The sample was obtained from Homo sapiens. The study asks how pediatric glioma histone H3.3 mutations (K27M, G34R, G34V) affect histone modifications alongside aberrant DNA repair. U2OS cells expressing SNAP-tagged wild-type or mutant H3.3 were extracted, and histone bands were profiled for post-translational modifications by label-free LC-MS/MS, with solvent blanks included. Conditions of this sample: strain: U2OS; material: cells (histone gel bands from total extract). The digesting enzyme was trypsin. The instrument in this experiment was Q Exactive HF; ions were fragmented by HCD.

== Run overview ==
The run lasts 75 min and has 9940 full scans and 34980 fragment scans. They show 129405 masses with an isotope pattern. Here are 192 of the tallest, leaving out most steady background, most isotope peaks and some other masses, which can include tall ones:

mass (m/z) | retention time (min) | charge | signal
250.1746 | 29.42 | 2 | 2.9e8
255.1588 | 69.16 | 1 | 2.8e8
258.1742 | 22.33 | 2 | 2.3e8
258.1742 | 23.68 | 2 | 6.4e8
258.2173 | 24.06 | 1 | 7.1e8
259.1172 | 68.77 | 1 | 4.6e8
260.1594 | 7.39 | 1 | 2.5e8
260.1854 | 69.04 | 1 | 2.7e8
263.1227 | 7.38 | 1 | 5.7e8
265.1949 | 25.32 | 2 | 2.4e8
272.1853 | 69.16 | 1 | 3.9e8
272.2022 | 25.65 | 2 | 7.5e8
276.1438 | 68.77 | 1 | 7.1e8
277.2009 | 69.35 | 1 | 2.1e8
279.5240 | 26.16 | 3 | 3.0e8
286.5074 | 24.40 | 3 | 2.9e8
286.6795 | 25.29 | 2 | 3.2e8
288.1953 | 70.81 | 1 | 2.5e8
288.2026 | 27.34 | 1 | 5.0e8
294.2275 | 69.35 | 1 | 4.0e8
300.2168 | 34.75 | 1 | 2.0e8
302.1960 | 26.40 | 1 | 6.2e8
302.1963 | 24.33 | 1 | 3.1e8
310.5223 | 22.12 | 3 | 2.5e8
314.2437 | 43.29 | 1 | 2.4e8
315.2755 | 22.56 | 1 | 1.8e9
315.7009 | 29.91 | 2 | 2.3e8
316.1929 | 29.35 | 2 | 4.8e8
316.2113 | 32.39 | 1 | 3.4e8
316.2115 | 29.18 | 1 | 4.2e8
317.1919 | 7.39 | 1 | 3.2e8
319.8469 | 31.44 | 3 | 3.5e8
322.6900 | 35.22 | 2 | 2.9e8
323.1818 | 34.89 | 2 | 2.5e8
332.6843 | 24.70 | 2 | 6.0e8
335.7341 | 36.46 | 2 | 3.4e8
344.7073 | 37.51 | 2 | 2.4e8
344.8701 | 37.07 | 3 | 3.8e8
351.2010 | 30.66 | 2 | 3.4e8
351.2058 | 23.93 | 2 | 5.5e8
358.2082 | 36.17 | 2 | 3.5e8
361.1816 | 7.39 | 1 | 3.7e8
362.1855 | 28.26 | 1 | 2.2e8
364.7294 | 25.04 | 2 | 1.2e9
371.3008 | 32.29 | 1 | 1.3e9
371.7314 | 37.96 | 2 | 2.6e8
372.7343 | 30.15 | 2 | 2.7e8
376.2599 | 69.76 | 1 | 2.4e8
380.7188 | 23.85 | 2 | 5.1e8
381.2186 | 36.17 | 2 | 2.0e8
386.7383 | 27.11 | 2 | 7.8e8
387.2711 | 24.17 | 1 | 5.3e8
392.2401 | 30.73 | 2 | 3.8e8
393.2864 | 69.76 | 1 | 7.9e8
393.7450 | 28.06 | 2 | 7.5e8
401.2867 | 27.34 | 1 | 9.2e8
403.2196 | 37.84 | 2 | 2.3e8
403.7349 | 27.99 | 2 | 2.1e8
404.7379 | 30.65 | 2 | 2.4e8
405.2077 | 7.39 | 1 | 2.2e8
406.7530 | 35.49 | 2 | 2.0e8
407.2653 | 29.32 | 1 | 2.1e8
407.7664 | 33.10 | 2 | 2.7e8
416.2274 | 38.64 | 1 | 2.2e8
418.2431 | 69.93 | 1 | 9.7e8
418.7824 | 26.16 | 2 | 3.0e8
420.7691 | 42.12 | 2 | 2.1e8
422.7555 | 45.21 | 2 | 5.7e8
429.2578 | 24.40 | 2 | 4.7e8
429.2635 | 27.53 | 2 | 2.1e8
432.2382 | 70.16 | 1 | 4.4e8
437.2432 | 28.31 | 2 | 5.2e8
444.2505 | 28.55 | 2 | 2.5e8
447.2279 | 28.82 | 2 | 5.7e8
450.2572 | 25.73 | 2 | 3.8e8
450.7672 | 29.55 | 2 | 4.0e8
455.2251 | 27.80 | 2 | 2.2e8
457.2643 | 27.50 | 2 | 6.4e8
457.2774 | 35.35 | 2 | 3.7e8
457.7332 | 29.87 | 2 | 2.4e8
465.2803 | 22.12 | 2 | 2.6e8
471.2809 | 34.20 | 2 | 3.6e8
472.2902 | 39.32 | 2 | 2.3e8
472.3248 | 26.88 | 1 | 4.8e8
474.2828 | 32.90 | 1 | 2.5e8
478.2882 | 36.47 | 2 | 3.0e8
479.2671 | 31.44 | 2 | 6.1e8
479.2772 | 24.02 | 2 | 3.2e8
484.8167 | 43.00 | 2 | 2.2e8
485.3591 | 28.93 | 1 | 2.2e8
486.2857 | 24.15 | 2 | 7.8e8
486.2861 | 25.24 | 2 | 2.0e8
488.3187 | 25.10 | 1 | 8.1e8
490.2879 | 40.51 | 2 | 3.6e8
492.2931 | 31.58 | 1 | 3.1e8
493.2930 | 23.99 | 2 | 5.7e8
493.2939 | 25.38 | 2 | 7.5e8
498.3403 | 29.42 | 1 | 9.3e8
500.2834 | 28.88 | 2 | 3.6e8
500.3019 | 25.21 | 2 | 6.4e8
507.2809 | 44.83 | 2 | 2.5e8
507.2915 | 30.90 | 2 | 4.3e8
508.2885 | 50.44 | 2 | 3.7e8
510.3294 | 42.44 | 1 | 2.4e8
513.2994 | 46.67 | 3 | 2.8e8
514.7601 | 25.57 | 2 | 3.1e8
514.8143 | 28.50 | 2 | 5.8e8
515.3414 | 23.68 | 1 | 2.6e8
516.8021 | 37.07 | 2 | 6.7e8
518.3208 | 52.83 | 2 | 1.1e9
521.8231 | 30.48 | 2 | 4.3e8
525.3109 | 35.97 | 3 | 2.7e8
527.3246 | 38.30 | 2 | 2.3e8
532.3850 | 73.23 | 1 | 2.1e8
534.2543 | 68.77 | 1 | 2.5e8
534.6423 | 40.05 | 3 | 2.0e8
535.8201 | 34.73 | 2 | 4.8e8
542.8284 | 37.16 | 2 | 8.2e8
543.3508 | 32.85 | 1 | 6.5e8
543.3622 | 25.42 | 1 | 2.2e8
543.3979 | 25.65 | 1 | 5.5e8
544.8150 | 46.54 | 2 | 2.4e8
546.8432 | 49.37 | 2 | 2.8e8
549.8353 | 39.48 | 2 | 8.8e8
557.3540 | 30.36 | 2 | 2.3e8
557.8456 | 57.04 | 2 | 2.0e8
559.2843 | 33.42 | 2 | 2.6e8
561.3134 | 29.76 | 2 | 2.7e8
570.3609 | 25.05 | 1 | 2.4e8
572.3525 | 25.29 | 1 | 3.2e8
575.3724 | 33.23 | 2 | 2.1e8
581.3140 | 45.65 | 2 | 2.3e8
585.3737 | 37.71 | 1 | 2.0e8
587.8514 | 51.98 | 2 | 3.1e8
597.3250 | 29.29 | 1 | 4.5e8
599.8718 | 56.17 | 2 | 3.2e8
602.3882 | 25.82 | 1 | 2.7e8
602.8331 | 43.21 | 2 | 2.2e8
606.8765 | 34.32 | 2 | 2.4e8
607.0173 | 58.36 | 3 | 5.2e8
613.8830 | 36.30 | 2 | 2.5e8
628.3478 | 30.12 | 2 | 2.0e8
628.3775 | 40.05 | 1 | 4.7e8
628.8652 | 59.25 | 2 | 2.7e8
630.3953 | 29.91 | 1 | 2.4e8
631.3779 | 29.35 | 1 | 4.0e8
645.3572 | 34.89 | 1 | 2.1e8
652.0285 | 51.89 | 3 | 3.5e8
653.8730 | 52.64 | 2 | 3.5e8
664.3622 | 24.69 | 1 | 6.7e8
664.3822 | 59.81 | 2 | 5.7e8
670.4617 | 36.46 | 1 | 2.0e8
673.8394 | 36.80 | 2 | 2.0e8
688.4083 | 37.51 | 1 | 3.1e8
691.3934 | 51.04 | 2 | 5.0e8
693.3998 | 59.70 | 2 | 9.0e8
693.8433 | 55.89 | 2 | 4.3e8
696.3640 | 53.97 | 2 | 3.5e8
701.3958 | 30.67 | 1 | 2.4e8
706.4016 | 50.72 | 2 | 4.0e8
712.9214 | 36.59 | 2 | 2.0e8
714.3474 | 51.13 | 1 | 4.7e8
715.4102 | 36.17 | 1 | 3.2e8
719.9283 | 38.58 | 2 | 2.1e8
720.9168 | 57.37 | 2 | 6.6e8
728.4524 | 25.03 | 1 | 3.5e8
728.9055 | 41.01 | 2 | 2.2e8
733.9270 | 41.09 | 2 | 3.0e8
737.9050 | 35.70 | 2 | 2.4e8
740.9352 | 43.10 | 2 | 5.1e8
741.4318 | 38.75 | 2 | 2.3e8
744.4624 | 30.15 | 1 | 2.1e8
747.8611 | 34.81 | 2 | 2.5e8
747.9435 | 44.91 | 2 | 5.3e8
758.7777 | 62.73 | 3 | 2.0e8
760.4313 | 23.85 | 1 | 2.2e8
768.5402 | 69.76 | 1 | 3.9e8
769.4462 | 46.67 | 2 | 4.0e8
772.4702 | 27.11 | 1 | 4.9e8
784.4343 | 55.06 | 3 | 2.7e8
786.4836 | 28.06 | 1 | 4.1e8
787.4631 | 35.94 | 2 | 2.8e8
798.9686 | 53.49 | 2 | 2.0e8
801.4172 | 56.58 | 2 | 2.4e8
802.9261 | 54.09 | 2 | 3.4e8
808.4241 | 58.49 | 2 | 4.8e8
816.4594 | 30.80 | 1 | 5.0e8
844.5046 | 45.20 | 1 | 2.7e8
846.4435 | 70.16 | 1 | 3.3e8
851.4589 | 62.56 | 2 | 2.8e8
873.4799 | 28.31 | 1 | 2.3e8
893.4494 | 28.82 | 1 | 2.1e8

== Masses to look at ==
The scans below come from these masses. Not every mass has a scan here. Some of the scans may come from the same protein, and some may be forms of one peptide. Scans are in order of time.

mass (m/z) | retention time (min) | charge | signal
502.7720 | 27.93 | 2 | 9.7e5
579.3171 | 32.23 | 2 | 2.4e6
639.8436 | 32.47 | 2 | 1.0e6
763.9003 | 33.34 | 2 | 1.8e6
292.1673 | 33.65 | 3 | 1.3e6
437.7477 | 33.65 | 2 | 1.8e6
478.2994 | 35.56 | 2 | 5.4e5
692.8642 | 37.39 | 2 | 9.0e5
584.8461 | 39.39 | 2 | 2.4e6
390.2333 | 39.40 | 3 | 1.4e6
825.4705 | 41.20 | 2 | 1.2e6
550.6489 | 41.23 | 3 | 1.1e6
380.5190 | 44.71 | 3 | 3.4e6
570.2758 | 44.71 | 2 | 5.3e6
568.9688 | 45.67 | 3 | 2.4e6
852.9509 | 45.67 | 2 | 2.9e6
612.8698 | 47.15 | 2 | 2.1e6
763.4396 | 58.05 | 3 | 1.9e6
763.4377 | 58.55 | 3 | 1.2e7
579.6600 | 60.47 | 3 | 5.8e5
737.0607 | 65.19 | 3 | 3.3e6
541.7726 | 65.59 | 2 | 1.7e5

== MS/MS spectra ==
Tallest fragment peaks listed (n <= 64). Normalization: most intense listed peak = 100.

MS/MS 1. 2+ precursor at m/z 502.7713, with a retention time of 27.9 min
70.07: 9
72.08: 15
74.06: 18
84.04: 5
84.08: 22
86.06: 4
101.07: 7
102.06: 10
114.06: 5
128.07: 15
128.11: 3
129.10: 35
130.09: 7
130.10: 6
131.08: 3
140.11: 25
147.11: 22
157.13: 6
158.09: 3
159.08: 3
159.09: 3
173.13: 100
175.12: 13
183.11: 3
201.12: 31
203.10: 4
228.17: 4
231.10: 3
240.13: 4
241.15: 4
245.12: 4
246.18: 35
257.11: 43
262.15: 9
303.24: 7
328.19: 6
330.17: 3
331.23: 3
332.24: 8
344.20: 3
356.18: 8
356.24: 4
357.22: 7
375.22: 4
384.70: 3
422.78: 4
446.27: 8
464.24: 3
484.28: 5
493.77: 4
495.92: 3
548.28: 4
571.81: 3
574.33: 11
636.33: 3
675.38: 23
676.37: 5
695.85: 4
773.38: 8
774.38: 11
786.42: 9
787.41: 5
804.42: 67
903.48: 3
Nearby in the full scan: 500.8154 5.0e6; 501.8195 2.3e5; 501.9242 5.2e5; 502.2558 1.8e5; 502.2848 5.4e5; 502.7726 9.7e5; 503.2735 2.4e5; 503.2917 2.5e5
Putative IDs:
#1 TVETQK(prop)SR	0.90
Marked peaks:
a2 173.13
y6 804.42
b2 201.12
y5 675.38
a1 74.06
imm(V) 72.08
y1 175.12
y4 574.33
imm(E) 102.06
y6-H2O 786.42
y2 262.15
y3 446.27
imm(Q) 101.07
y6-NH3 787.41
imm(E-H2O) 84.04
prec-H2O++ 493.77
internal ET-CO 203.10
y2-NH3 245.12
internal ET 231.10
y1-NH3 158.09
b2-H2O 183.11
y7 903.48
b3 330.17

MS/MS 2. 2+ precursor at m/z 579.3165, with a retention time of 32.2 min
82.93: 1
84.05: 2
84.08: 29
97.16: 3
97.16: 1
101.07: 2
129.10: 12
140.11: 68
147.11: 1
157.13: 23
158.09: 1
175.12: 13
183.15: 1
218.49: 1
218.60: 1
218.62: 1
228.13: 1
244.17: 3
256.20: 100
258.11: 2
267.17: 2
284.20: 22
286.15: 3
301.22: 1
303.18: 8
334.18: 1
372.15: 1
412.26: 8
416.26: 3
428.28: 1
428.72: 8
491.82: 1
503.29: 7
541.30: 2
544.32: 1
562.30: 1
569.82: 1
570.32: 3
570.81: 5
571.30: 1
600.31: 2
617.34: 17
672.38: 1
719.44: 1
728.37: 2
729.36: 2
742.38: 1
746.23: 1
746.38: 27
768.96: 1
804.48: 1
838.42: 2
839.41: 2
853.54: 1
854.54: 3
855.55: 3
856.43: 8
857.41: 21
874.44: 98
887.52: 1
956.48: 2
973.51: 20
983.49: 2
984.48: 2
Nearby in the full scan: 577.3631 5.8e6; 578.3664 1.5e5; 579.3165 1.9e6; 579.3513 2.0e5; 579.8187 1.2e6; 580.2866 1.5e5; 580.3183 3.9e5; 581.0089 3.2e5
Putative IDs:
#1 K(prop)VQENSIQR	0.85
#2 (prop)-KVQENSIQR	0.05
Marked peaks (best match):
a2 256.20
y7 874.44
y6 746.38
a1 157.13
b2 284.20
y7-NH3 857.41
y8 973.51
y5 617.34
y1 175.12
y2 303.18
y7-H2O 856.43
y7-H2O++ 428.72
b3 412.26
y4 503.29
prec-NH3++ 570.81
y3 416.26
y2-NH3 286.15
prec-H2O++ 570.32
b2-NH3 267.17
imm(Q) 101.07
internal QE 258.11
y6-H2O 728.37
y5-NH3 600.31
imm(E-H2O) 84.05
b4 541.30
y8-NH3 956.48
y6-NH3 729.36
internal VQ 228.13
internal QEN 372.15
b6 742.38
y1-NH3 158.09

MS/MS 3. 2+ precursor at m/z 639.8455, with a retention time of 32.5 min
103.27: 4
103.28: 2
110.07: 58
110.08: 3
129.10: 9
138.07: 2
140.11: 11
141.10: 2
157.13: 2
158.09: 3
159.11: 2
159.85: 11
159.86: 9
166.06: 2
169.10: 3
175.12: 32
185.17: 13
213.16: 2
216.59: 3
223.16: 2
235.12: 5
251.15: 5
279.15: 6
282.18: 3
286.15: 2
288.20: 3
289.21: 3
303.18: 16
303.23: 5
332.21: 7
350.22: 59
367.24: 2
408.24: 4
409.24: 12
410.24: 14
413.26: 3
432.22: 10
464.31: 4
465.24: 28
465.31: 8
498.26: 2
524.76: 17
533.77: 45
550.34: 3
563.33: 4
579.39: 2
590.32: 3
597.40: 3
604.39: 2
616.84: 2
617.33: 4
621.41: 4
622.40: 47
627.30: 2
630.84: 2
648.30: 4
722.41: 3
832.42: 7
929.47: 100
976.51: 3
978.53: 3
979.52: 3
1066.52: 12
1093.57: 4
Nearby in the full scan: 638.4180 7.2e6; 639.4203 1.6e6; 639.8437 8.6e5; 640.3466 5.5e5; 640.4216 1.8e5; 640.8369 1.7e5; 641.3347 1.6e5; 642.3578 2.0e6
Putative IDs:
#1 VIHPK(prop)TDEQR	0.90
Marked peaks:
y7 929.47
b3 350.22
imm(H) 110.07
y8++ 533.77
y1 175.12
y7++ 465.24
y8-H2O++ 524.76
y2 303.18
a2 185.17
y8 1066.52
y3 432.22
b3-H2O 332.21
y6 832.42
internal IH 251.15
internal HP 235.12
y5 648.30
y1-NH3 158.09
internal PK(prop) 282.18
b8 976.51
internal PK(prop)TD 498.26
prec-H2O++ 630.84
internal IH-CO 223.16
y2-NH3 286.15
b2 213.16
internal PK(prop)TDE 627.30

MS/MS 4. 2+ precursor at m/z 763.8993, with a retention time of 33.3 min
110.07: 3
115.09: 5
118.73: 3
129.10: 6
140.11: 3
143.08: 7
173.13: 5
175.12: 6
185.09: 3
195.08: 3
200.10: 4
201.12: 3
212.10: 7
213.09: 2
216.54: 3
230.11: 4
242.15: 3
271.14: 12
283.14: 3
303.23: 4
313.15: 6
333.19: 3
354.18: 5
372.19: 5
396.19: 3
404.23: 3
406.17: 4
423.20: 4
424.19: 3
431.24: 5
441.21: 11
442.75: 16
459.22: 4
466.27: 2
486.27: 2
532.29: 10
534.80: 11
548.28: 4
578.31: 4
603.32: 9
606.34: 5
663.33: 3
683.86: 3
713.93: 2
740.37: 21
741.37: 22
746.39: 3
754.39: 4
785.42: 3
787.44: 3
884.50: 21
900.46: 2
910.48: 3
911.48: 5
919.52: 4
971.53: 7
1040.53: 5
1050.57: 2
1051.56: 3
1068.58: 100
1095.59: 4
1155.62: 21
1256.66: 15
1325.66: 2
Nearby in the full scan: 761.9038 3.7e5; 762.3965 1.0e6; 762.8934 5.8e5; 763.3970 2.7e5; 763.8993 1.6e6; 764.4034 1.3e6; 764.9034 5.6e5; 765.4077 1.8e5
Putative IDs:
#1 AAQTSPSPK(prop)AGAATGR	0.90
Marked peaks:
y11 1068.58
y12 1155.62
y9 884.50
y9++ 442.75
y13 1256.66
b3 271.14
b5-H2O 441.21
y11++ 534.80
y6 532.29
y7 603.32
b2 143.08
y10 971.53
internal QT-H2O 212.10
y1 175.12
b4 372.19
b4-H2O 354.18
a2 115.09
b5 459.22
internal QT 230.11
y12++ 578.31
internal AQ 200.10
y4 404.23
internal SP 185.09
y3 333.19
y11-NH3 1051.56
y14-H2O++ 683.86
y8 787.44
y10++ 486.27
y11-H2O 1050.57
internal PSPK(prop) 466.27

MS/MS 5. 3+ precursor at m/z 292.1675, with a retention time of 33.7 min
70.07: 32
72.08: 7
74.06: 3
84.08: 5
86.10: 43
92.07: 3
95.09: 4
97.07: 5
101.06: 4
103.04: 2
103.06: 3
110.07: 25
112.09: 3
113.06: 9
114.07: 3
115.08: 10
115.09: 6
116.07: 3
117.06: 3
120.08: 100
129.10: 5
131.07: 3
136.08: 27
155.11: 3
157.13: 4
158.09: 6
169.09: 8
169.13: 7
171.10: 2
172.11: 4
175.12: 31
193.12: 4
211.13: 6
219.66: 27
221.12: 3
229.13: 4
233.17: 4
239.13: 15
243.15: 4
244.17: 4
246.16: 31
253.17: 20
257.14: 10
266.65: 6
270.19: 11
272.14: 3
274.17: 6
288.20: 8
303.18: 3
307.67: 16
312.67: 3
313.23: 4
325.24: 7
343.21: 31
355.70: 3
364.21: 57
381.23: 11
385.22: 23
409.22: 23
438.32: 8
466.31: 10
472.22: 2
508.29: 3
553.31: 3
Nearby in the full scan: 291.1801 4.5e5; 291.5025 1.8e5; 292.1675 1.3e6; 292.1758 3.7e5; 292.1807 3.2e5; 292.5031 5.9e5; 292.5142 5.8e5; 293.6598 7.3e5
Putative IDs:
#1 FLRDPAR	0.98
Marked peaks:
imm(F) 120.08
y6++ 364.21
imm(L/I) 86.10
imm(P) 70.07
y1 175.12
y3 343.21
y2 246.16
internal LRD 385.22
y5++ 307.67
internal LR 270.19
y1-NH3 158.09
b4++ 266.65
a2 233.17
b2-H2O 243.15
y3++ 172.11
y2-NH3 229.13
imm(R-NH3) 112.09
internal RD 272.14
y6-NH3++ 355.70

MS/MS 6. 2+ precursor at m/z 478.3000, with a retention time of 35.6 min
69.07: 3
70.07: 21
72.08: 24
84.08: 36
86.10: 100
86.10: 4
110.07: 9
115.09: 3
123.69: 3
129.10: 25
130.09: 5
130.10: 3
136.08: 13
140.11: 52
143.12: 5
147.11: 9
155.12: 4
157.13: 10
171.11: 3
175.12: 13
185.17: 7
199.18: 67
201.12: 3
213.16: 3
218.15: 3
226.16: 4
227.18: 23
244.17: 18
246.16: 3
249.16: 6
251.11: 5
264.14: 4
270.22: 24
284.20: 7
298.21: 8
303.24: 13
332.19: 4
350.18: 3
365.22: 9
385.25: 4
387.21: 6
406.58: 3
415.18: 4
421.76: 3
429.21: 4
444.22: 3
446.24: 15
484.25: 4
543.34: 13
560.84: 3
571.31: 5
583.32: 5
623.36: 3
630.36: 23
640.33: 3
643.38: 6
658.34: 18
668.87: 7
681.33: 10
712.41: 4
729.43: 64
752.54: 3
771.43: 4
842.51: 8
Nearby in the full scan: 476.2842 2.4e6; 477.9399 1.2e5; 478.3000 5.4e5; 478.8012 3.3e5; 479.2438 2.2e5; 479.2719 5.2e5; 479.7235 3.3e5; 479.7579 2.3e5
Putative IDs:
#1 IIVK(prop)NNAK	0.90
Marked peaks:
imm(L/I) 86.10
a2 199.18
y6 729.43
imm(K-NH3) 84.08
y1-H2O 129.10
imm(V) 72.08
b2 227.18
y5 630.36
y4 446.24
y6++ 365.22
y1 147.11
y7 842.51
internal VK(prop) 284.20
internal IV-CO 185.17
y1-NH3 130.09
internal K(prop)NNA 484.25
y3 332.19
y4-NH3 429.21
y6-NH3 712.41
y2 218.15
y2-NH3 201.12
y7++ 421.76
internal IV 213.16

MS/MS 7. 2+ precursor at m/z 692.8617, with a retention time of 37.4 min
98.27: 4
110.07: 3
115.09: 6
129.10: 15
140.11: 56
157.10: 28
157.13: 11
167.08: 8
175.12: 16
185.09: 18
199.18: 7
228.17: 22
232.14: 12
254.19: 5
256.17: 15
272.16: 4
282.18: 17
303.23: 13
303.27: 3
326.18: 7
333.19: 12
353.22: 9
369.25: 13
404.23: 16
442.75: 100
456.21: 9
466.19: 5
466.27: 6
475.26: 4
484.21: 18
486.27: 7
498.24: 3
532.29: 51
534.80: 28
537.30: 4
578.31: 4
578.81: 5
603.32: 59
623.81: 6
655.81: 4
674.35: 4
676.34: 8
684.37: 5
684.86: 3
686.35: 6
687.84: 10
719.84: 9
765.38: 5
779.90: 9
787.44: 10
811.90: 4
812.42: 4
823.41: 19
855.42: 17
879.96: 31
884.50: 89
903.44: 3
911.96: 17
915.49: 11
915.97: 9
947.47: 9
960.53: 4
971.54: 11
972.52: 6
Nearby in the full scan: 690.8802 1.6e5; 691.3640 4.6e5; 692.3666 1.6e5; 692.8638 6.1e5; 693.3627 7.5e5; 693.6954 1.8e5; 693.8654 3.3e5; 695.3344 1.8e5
Relative to scan 4, this peptide measures about 142.08 Da lighter. Shared peaks include scan 4's y7, y8, y9, y9++, y10, y10++, y11++ and y12++.
Putative IDs:
#1 QTSPSPK(prop)AGAATGR	0.90
Marked peaks:
y9++ 442.75
y9 884.50
y7 603.32
y6 532.29
y11++ 534.80
internal SP-CO 157.10
internal K(prop)A-CO 228.17
b5-NH3 484.21
internal SP 185.09
internal PK(prop) 282.18
y1 175.12
y4 404.23
internal K(prop)A 256.17
y3 333.19
y2 232.14
y10 971.54
y8 787.44
internal PK(prop)A 353.22
internal SP-H2O 167.08
y10++ 486.27
internal PSPK(prop) 466.27
internal PK(prop)-CO 254.19
b7-NH3 765.38
y12++ isotope 578.81
y12++ 578.31
y5 475.26

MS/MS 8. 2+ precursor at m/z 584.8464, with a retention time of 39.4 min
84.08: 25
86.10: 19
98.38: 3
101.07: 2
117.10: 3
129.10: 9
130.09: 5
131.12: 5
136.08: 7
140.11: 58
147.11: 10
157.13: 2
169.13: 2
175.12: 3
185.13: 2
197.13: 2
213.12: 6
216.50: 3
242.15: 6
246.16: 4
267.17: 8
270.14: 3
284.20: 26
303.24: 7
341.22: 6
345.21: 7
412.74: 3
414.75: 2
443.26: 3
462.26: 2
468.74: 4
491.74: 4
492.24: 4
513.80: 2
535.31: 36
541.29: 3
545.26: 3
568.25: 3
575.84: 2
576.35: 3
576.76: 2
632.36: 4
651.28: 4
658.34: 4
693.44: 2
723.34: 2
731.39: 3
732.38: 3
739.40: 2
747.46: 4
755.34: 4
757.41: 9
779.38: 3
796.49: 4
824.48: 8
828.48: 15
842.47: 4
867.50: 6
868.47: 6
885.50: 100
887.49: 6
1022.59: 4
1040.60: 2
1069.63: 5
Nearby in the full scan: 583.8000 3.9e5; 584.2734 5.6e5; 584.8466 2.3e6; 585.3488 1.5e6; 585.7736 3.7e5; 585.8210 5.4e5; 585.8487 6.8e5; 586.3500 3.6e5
Putative IDs:
#1 VK(prop)GPVRMPTK	0.90
Marked peaks:
y8 885.50
y9++ 535.31
b2 284.20
imm(K-NH3) 84.08
y7 828.48
y1 147.11
y1-H2O 129.10
b7 824.48
b2-NH3 267.17
y3 345.21
b3 341.22
internal K(prop)G 242.15
y8-NH3 868.47
y1-NH3 130.09
y9 1069.63
y5 632.36
b9 1022.59
a7 796.49
y8++ 443.26
b7++ 412.74
internal PV 197.13
b6 693.44
prec-H2O++ 575.84
internal PV-CO 169.13

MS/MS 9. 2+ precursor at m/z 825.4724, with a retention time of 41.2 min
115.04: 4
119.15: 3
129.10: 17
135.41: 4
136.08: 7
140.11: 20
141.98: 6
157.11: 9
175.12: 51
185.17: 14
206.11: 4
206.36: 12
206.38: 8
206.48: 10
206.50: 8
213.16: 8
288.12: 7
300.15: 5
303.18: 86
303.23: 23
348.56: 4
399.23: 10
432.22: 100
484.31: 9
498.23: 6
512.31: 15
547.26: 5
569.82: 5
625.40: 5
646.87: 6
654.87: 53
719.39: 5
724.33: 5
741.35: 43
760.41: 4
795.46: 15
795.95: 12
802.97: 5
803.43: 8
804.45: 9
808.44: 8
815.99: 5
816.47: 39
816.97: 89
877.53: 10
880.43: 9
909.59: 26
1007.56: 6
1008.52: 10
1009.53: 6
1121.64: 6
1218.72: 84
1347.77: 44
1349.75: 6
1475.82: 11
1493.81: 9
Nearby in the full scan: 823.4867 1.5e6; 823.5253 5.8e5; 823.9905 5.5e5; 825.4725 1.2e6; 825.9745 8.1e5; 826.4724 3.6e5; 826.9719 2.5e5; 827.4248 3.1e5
Putative IDs:
#1 IVEGILKRPPDEQR	0.99
Marked peaks:
y3 432.22
prec-NH3++ 816.97
y2 303.18
b11 1218.72
y11++ 654.87
y1 175.12
b12 1347.77
y6 741.35
prec-H2O++ 816.47
b8 909.59
b5 512.31
a2 185.17
b13 1475.82
b4 399.23
y8-NH3 1008.52
a5 484.31
y7-NH3 880.43
y1-H2O 157.11
b2 213.16
y8-H2O 1007.56
y9++ 569.82
y12++ 719.39
y6-NH3 724.33
b6 625.40
internal EGI 300.15
y13-NH3++ 760.41

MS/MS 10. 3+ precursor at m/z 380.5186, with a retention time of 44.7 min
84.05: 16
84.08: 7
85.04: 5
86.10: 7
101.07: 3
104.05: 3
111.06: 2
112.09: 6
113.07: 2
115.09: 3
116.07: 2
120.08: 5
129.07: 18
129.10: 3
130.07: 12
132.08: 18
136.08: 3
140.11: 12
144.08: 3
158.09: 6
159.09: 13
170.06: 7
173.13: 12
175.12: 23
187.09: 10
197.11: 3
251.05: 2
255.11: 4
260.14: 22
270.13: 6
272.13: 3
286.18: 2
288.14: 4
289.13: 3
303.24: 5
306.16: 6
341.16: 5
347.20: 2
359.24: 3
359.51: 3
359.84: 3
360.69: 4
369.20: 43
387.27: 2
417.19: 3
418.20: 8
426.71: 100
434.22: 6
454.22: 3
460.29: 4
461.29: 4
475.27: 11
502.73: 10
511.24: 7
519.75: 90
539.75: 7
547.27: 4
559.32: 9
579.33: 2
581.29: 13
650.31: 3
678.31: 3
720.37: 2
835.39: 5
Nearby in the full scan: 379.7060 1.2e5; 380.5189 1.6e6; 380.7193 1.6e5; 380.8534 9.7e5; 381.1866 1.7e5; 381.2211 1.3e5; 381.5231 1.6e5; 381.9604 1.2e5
Putative IDs:
#1 TWDRFQMR	0.99
Marked peaks:
y6++ 426.71
y7++ 519.75
y5++ 369.20
y1 175.12
a2 260.14
imm(Q-NH3) 84.05
y4 581.29
imm(W) 159.09
y6-NH3++ 418.20
y7-NH3++ 511.24
y2 306.16
y3 434.22
y1-NH3 158.09
imm(R-NH3) 112.09
b2-H2O 270.13
imm(F) 120.08
y6-NH3 835.39
b2 288.14
internal DRFQ 547.27
y5-NH3++ 360.69
imm(M) 104.05
imm(Q) 101.07
y2-NH3 289.13
y3-NH3 417.19
internal DR 272.13
y5-NH3 720.37

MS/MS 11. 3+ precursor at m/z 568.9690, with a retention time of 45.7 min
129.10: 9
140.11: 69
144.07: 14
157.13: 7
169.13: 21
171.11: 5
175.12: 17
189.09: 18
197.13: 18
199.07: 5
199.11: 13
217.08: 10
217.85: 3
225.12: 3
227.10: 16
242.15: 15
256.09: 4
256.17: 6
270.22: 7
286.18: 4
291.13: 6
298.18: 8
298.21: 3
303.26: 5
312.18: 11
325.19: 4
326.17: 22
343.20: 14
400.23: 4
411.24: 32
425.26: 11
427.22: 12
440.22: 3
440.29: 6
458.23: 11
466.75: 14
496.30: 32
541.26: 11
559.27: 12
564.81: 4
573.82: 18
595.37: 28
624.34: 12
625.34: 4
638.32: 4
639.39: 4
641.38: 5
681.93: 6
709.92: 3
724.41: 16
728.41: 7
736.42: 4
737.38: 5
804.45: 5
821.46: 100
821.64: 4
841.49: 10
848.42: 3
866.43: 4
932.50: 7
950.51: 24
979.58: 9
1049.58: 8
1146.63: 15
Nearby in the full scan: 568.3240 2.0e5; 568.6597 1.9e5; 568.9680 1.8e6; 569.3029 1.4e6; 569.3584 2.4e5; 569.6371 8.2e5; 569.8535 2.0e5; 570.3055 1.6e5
Putative IDs:
#1 DTGK(prop)TPVEPEVAIHR	0.90
Marked peaks:
y7 821.46
y7++ 411.24
y4 496.30
y5 595.37
y8 950.51
internal PVE 326.17
internal PV-CO 169.13
a2 189.09
internal PV 197.13
y10++ 573.82
y1 175.12
internal EP 227.10
y6 724.41
y10 1146.63
internal GK(prop) 242.15
internal TGK(prop) 343.20
y8-H2O++ 466.75
internal TP 199.11
internal TPVE 427.22
b5 559.27
y11++ 624.34
y2 312.18
b5-H2O 541.26
y3 425.26
b4 458.23
b2 217.08
y9 1049.58
internal TPV 298.18
y8-H2O 932.50
b2-H2O 199.07
internal VA 171.11
b7-H2O 737.38
b8-H2O 866.43
internal TGK(prop)-H2O 325.19
b6-H2O 638.32
internal K(prop)T 286.18
b3-H2O 256.09
y10-H2O++ 564.81

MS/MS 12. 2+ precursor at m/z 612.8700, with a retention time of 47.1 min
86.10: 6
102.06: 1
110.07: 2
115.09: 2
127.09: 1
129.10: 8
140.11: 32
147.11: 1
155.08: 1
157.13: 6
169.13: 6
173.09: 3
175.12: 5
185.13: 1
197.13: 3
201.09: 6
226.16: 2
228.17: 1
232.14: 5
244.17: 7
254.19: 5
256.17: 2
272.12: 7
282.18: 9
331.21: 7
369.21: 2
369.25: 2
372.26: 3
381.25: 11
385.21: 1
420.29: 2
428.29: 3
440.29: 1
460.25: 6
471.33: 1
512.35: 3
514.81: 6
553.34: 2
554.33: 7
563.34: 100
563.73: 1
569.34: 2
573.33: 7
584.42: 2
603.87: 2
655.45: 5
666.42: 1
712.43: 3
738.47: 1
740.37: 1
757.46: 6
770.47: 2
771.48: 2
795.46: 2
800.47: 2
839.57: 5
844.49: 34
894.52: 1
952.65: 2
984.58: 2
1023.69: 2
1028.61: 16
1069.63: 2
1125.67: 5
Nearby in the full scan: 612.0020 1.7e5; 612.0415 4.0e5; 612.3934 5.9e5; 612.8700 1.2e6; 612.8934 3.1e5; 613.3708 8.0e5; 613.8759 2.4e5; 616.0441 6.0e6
Putative IDs:
#1 VPK(prop)SK(prop)LEVGR	0.90
Marked peaks:
y9++ 563.34
y7 844.49
y8 1028.61
b3 381.25
internal PK(prop) 282.18
y5 573.33
y9-H2O++ 554.33
y3 331.21
y8++ 514.81
y6 757.46
a2 169.13
imm(L/I) 86.10
y4 460.25
y1 175.12
y2 232.14
internal PK(prop)-CO 254.19
y9 1125.67
b2 197.13
internal PK(prop)S 369.21
internal PK(prop)SK(prop)LE 795.46
internal PK(prop)SK(prop) 553.34
internal PK(prop)SK(prop)L 666.42
b7 894.52
imm(E) 102.06

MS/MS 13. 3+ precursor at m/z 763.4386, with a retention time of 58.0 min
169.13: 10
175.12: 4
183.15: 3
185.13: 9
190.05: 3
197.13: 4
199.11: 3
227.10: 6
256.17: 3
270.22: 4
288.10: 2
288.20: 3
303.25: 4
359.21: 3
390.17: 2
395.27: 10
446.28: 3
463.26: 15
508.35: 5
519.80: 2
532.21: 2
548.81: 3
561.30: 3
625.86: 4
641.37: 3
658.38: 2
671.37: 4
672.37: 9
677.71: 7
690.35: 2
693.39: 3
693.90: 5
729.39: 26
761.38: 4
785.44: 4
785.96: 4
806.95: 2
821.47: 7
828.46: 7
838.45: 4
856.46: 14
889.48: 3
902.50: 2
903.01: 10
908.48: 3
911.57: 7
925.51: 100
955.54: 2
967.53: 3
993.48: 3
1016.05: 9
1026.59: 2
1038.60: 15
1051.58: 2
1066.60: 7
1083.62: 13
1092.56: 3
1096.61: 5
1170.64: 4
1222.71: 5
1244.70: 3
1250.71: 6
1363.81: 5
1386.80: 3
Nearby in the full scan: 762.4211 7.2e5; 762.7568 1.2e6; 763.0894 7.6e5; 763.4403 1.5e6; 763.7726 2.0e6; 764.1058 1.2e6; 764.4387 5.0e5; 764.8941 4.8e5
Putative IDs:
#1 GQKVLDSGAPIK(prop)IPVGPETLGR	0.40
#2 other	0.60
Marked peaks:
y9 925.51
y7 729.39
y9++ 463.26
y10 1038.60
b9 856.46
internal PIK(prop) 395.27
internal PV-CO 169.13
y6 672.37
b11 1066.60
y8 828.46
b12 1250.71
internal PE 227.10
b13 1363.81
y11 1222.71
internal PIK(prop)I 508.35
internal PV 197.13
b9-H2O 838.45
b12++ 625.86
y1 175.12
b6 641.37
internal PE-CO 199.11
y4 446.28
y9-NH3 908.48
y10++ 519.80

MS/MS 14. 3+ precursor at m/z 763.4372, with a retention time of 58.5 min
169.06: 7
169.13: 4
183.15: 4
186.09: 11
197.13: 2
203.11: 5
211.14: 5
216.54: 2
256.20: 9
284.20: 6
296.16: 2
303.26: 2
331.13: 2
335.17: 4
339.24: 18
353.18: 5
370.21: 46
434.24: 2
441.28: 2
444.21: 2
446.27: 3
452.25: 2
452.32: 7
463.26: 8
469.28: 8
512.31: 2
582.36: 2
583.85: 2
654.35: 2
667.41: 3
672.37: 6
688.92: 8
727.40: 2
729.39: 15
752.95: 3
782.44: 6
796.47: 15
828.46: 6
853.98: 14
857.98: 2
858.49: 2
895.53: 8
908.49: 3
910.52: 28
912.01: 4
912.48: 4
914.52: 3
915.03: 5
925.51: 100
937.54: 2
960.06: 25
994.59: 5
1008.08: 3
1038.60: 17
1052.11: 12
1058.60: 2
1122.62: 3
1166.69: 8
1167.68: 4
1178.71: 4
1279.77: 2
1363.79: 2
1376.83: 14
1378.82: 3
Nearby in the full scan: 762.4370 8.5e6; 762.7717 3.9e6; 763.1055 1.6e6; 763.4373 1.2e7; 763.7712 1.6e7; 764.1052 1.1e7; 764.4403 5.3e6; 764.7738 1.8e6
Putative IDs:
#1 GQK(prop)VLDSGAPIKIPVGPETLGR	0.90
Marked peaks:
y9 925.51
b3 370.21
y18++ 910.52
y19++ 960.06
internal PIK 339.24
y10 1038.60
y7 729.39
y16++ 796.47
y13 1376.83
y17++ 853.98
y20++ 1052.11
b2 186.09
internal K(prop)V-CO 256.20
y11 1166.69
b4 469.28
y9++ 463.26
y13++ 688.92
internal PIKI 452.32
b2-NH3 169.06
internal K(prop)V 284.20
y6 672.37
y8 828.46
b3-NH3 353.18
internal PI 211.14
internal PI-CO 183.15
b9 912.48
internal PV-CO 169.13
y4 446.27
y15++ 752.95
b11 1122.62
y9-NH3 908.49
b5 582.36
internal DSGA 331.13
b4-NH3 452.25
y12 1279.77
y11++ 583.85
internal PV 197.13
b13 1363.79
y6-H2O 654.35
internal K(prop)VLD 512.31

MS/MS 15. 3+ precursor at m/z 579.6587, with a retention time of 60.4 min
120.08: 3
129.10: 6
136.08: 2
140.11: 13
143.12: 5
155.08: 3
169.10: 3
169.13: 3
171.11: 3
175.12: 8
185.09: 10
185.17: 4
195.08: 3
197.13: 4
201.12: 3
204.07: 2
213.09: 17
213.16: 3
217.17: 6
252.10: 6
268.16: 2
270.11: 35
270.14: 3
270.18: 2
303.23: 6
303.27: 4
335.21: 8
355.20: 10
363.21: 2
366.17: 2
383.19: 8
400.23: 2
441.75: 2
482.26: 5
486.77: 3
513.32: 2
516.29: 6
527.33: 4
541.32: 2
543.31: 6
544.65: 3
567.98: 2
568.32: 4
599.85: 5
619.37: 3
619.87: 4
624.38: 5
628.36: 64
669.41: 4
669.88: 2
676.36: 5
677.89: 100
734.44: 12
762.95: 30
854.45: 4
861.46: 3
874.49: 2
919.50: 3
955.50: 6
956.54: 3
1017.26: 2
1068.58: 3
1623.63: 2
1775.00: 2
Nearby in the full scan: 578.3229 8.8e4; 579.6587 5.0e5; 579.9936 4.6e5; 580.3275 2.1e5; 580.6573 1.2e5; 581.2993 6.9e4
Putative IDs:
#1 DPGIVGLLTSDRLPAGR	0.99
Marked peaks:
y13++ 677.89
y12++ 628.36
b3 270.11
y15++ 762.95
b2 213.09
y14++ 734.44
a4 355.20
a2 185.09
y6++ 335.21
b4 383.19
y1 175.12
y10++ 543.31
y9-NH3 955.50
b3-H2O 252.10
y11++ 599.85
b5 482.26
internal GI-CO 143.12
y6 669.41
internal IV-CO 185.17
y8-NH3 854.45
y9++ 486.77
b2-H2O 195.08
internal PA 169.10
internal PG 155.08
y10-NH3 1068.58
internal GI 171.11
internal IV 213.16
internal PGI 268.16
y16+++ 541.32
y5 513.32
y4 400.23

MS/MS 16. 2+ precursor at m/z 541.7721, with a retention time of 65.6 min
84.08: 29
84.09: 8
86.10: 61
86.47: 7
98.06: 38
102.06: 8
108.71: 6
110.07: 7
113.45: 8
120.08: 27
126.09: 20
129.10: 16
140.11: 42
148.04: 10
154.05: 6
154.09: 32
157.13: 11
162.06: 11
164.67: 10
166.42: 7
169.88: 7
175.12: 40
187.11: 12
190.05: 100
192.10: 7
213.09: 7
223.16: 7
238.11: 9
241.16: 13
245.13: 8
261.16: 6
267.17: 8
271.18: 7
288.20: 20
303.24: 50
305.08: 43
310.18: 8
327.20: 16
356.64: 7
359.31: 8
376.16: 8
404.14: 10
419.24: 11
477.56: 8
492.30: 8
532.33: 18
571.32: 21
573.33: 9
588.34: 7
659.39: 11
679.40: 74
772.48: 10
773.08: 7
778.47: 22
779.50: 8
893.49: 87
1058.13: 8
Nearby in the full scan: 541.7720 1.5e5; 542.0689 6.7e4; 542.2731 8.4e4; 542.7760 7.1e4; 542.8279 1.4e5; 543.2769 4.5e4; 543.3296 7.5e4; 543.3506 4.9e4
Putative IDs:
#1 (ac)-M(ox)DVFLMIR	0.99
Marked peaks:
b1 190.05
y7 893.49
y5 679.40
imm(L/I) 86.10
b2 305.08
y1 175.12
imm(F) 120.08
y6 778.47
y2 288.20
y4 532.33
a1 162.06
y3 419.24
internal LM 245.13
y2-NH3 271.18
internal FL 261.16

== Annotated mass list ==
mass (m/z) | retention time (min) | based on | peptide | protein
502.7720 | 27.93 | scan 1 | TVETQK(prop)SR | TRIM21
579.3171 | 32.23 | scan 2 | K(prop)VQENSIQR (site uncertain) | METTL2A (or a close relative)
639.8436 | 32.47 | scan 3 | VIHPK(prop)TDEQR | PRKAR2A
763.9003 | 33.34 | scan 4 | AAQTSPSPK(prop)AGAATGR | ATP5F1B
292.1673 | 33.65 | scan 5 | FLRDPAR | METTL2A
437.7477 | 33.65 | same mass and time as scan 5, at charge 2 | FLRDPAR | METTL2A
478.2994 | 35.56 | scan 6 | IIVK(prop)NNAK | PRKAR2A (or a close relative)
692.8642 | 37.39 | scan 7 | QTSPSPK(prop)AGAATGR | ATP5F1B
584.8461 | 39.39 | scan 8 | VK(prop)GPVRMPTK | RPS20
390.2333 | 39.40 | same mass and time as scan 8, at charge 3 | VK(prop)GPVRMPTK | RPS20
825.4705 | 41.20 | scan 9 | IVEGILKRPPDEQR | ELOB
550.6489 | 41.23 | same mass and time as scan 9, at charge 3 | IVEGILKRPPDEQR | ELOB
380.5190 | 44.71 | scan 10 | TWDRFQMR | RPS20
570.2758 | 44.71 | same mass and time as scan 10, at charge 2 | TWDRFQMR | RPS20
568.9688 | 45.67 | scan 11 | DTGK(prop)TPVEPEVAIHR | RPS20
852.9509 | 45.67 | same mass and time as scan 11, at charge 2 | DTGK(prop)TPVEPEVAIHR | RPS20
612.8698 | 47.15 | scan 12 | VPK(prop)SK(prop)LEVGR | BUD31
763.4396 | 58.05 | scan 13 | GQKVLDSGAPIK(prop)IPVGPETLGR (only a guess) | ATP5F1B, if the peptide is right
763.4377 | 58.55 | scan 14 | GQK(prop)VLDSGAPIKIPVGPETLGR | ATP5F1B
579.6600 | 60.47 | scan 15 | DPGIVGLLTSDRLPAGR | AMDHD2
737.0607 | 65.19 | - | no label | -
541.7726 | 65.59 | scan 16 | (ac)-M(ox)DVFLMIR | ELOB

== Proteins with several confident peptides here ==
- Scans 2 and 5: 2 peptides of tRNA N(3)-cytidine methyltransferase METTL2A (METTL2A, Q96IZ6). These scans cover residues 24-30 and 53-61 of its 378 residues. 1 of the peptides could also come from a close relative.
- Scans 3 and 6: 2 peptides of cAMP-dependent protein kinase type II-alpha regulatory subunit (PRKAR2A, P13861). These scans cover residues 118-127 and 240-247 of its 404 residues. 1 of the peptides could also come from a close relative.
- Scans 4, 7 and 14: 3 peptides of ATP synthase F(1) complex subunit beta, mitochondrial (ATP5F1B, P06576). These scans cover residues 47-62 and 122-143 of its 529 residues. Scan 13 may belong here too.
- Scans 8, 10 and 11: 3 peptides of Small ribosomal subunit protein uS10 (RPS20, P60866). These scans cover residues 5-19, 50-59 and 76-83 of its 119 residues.
- Scans 9 and 16: 2 peptides of Elongin-B (ELOB, Q15370). These scans cover residues 1-8 and 30-43 of its 118 residues.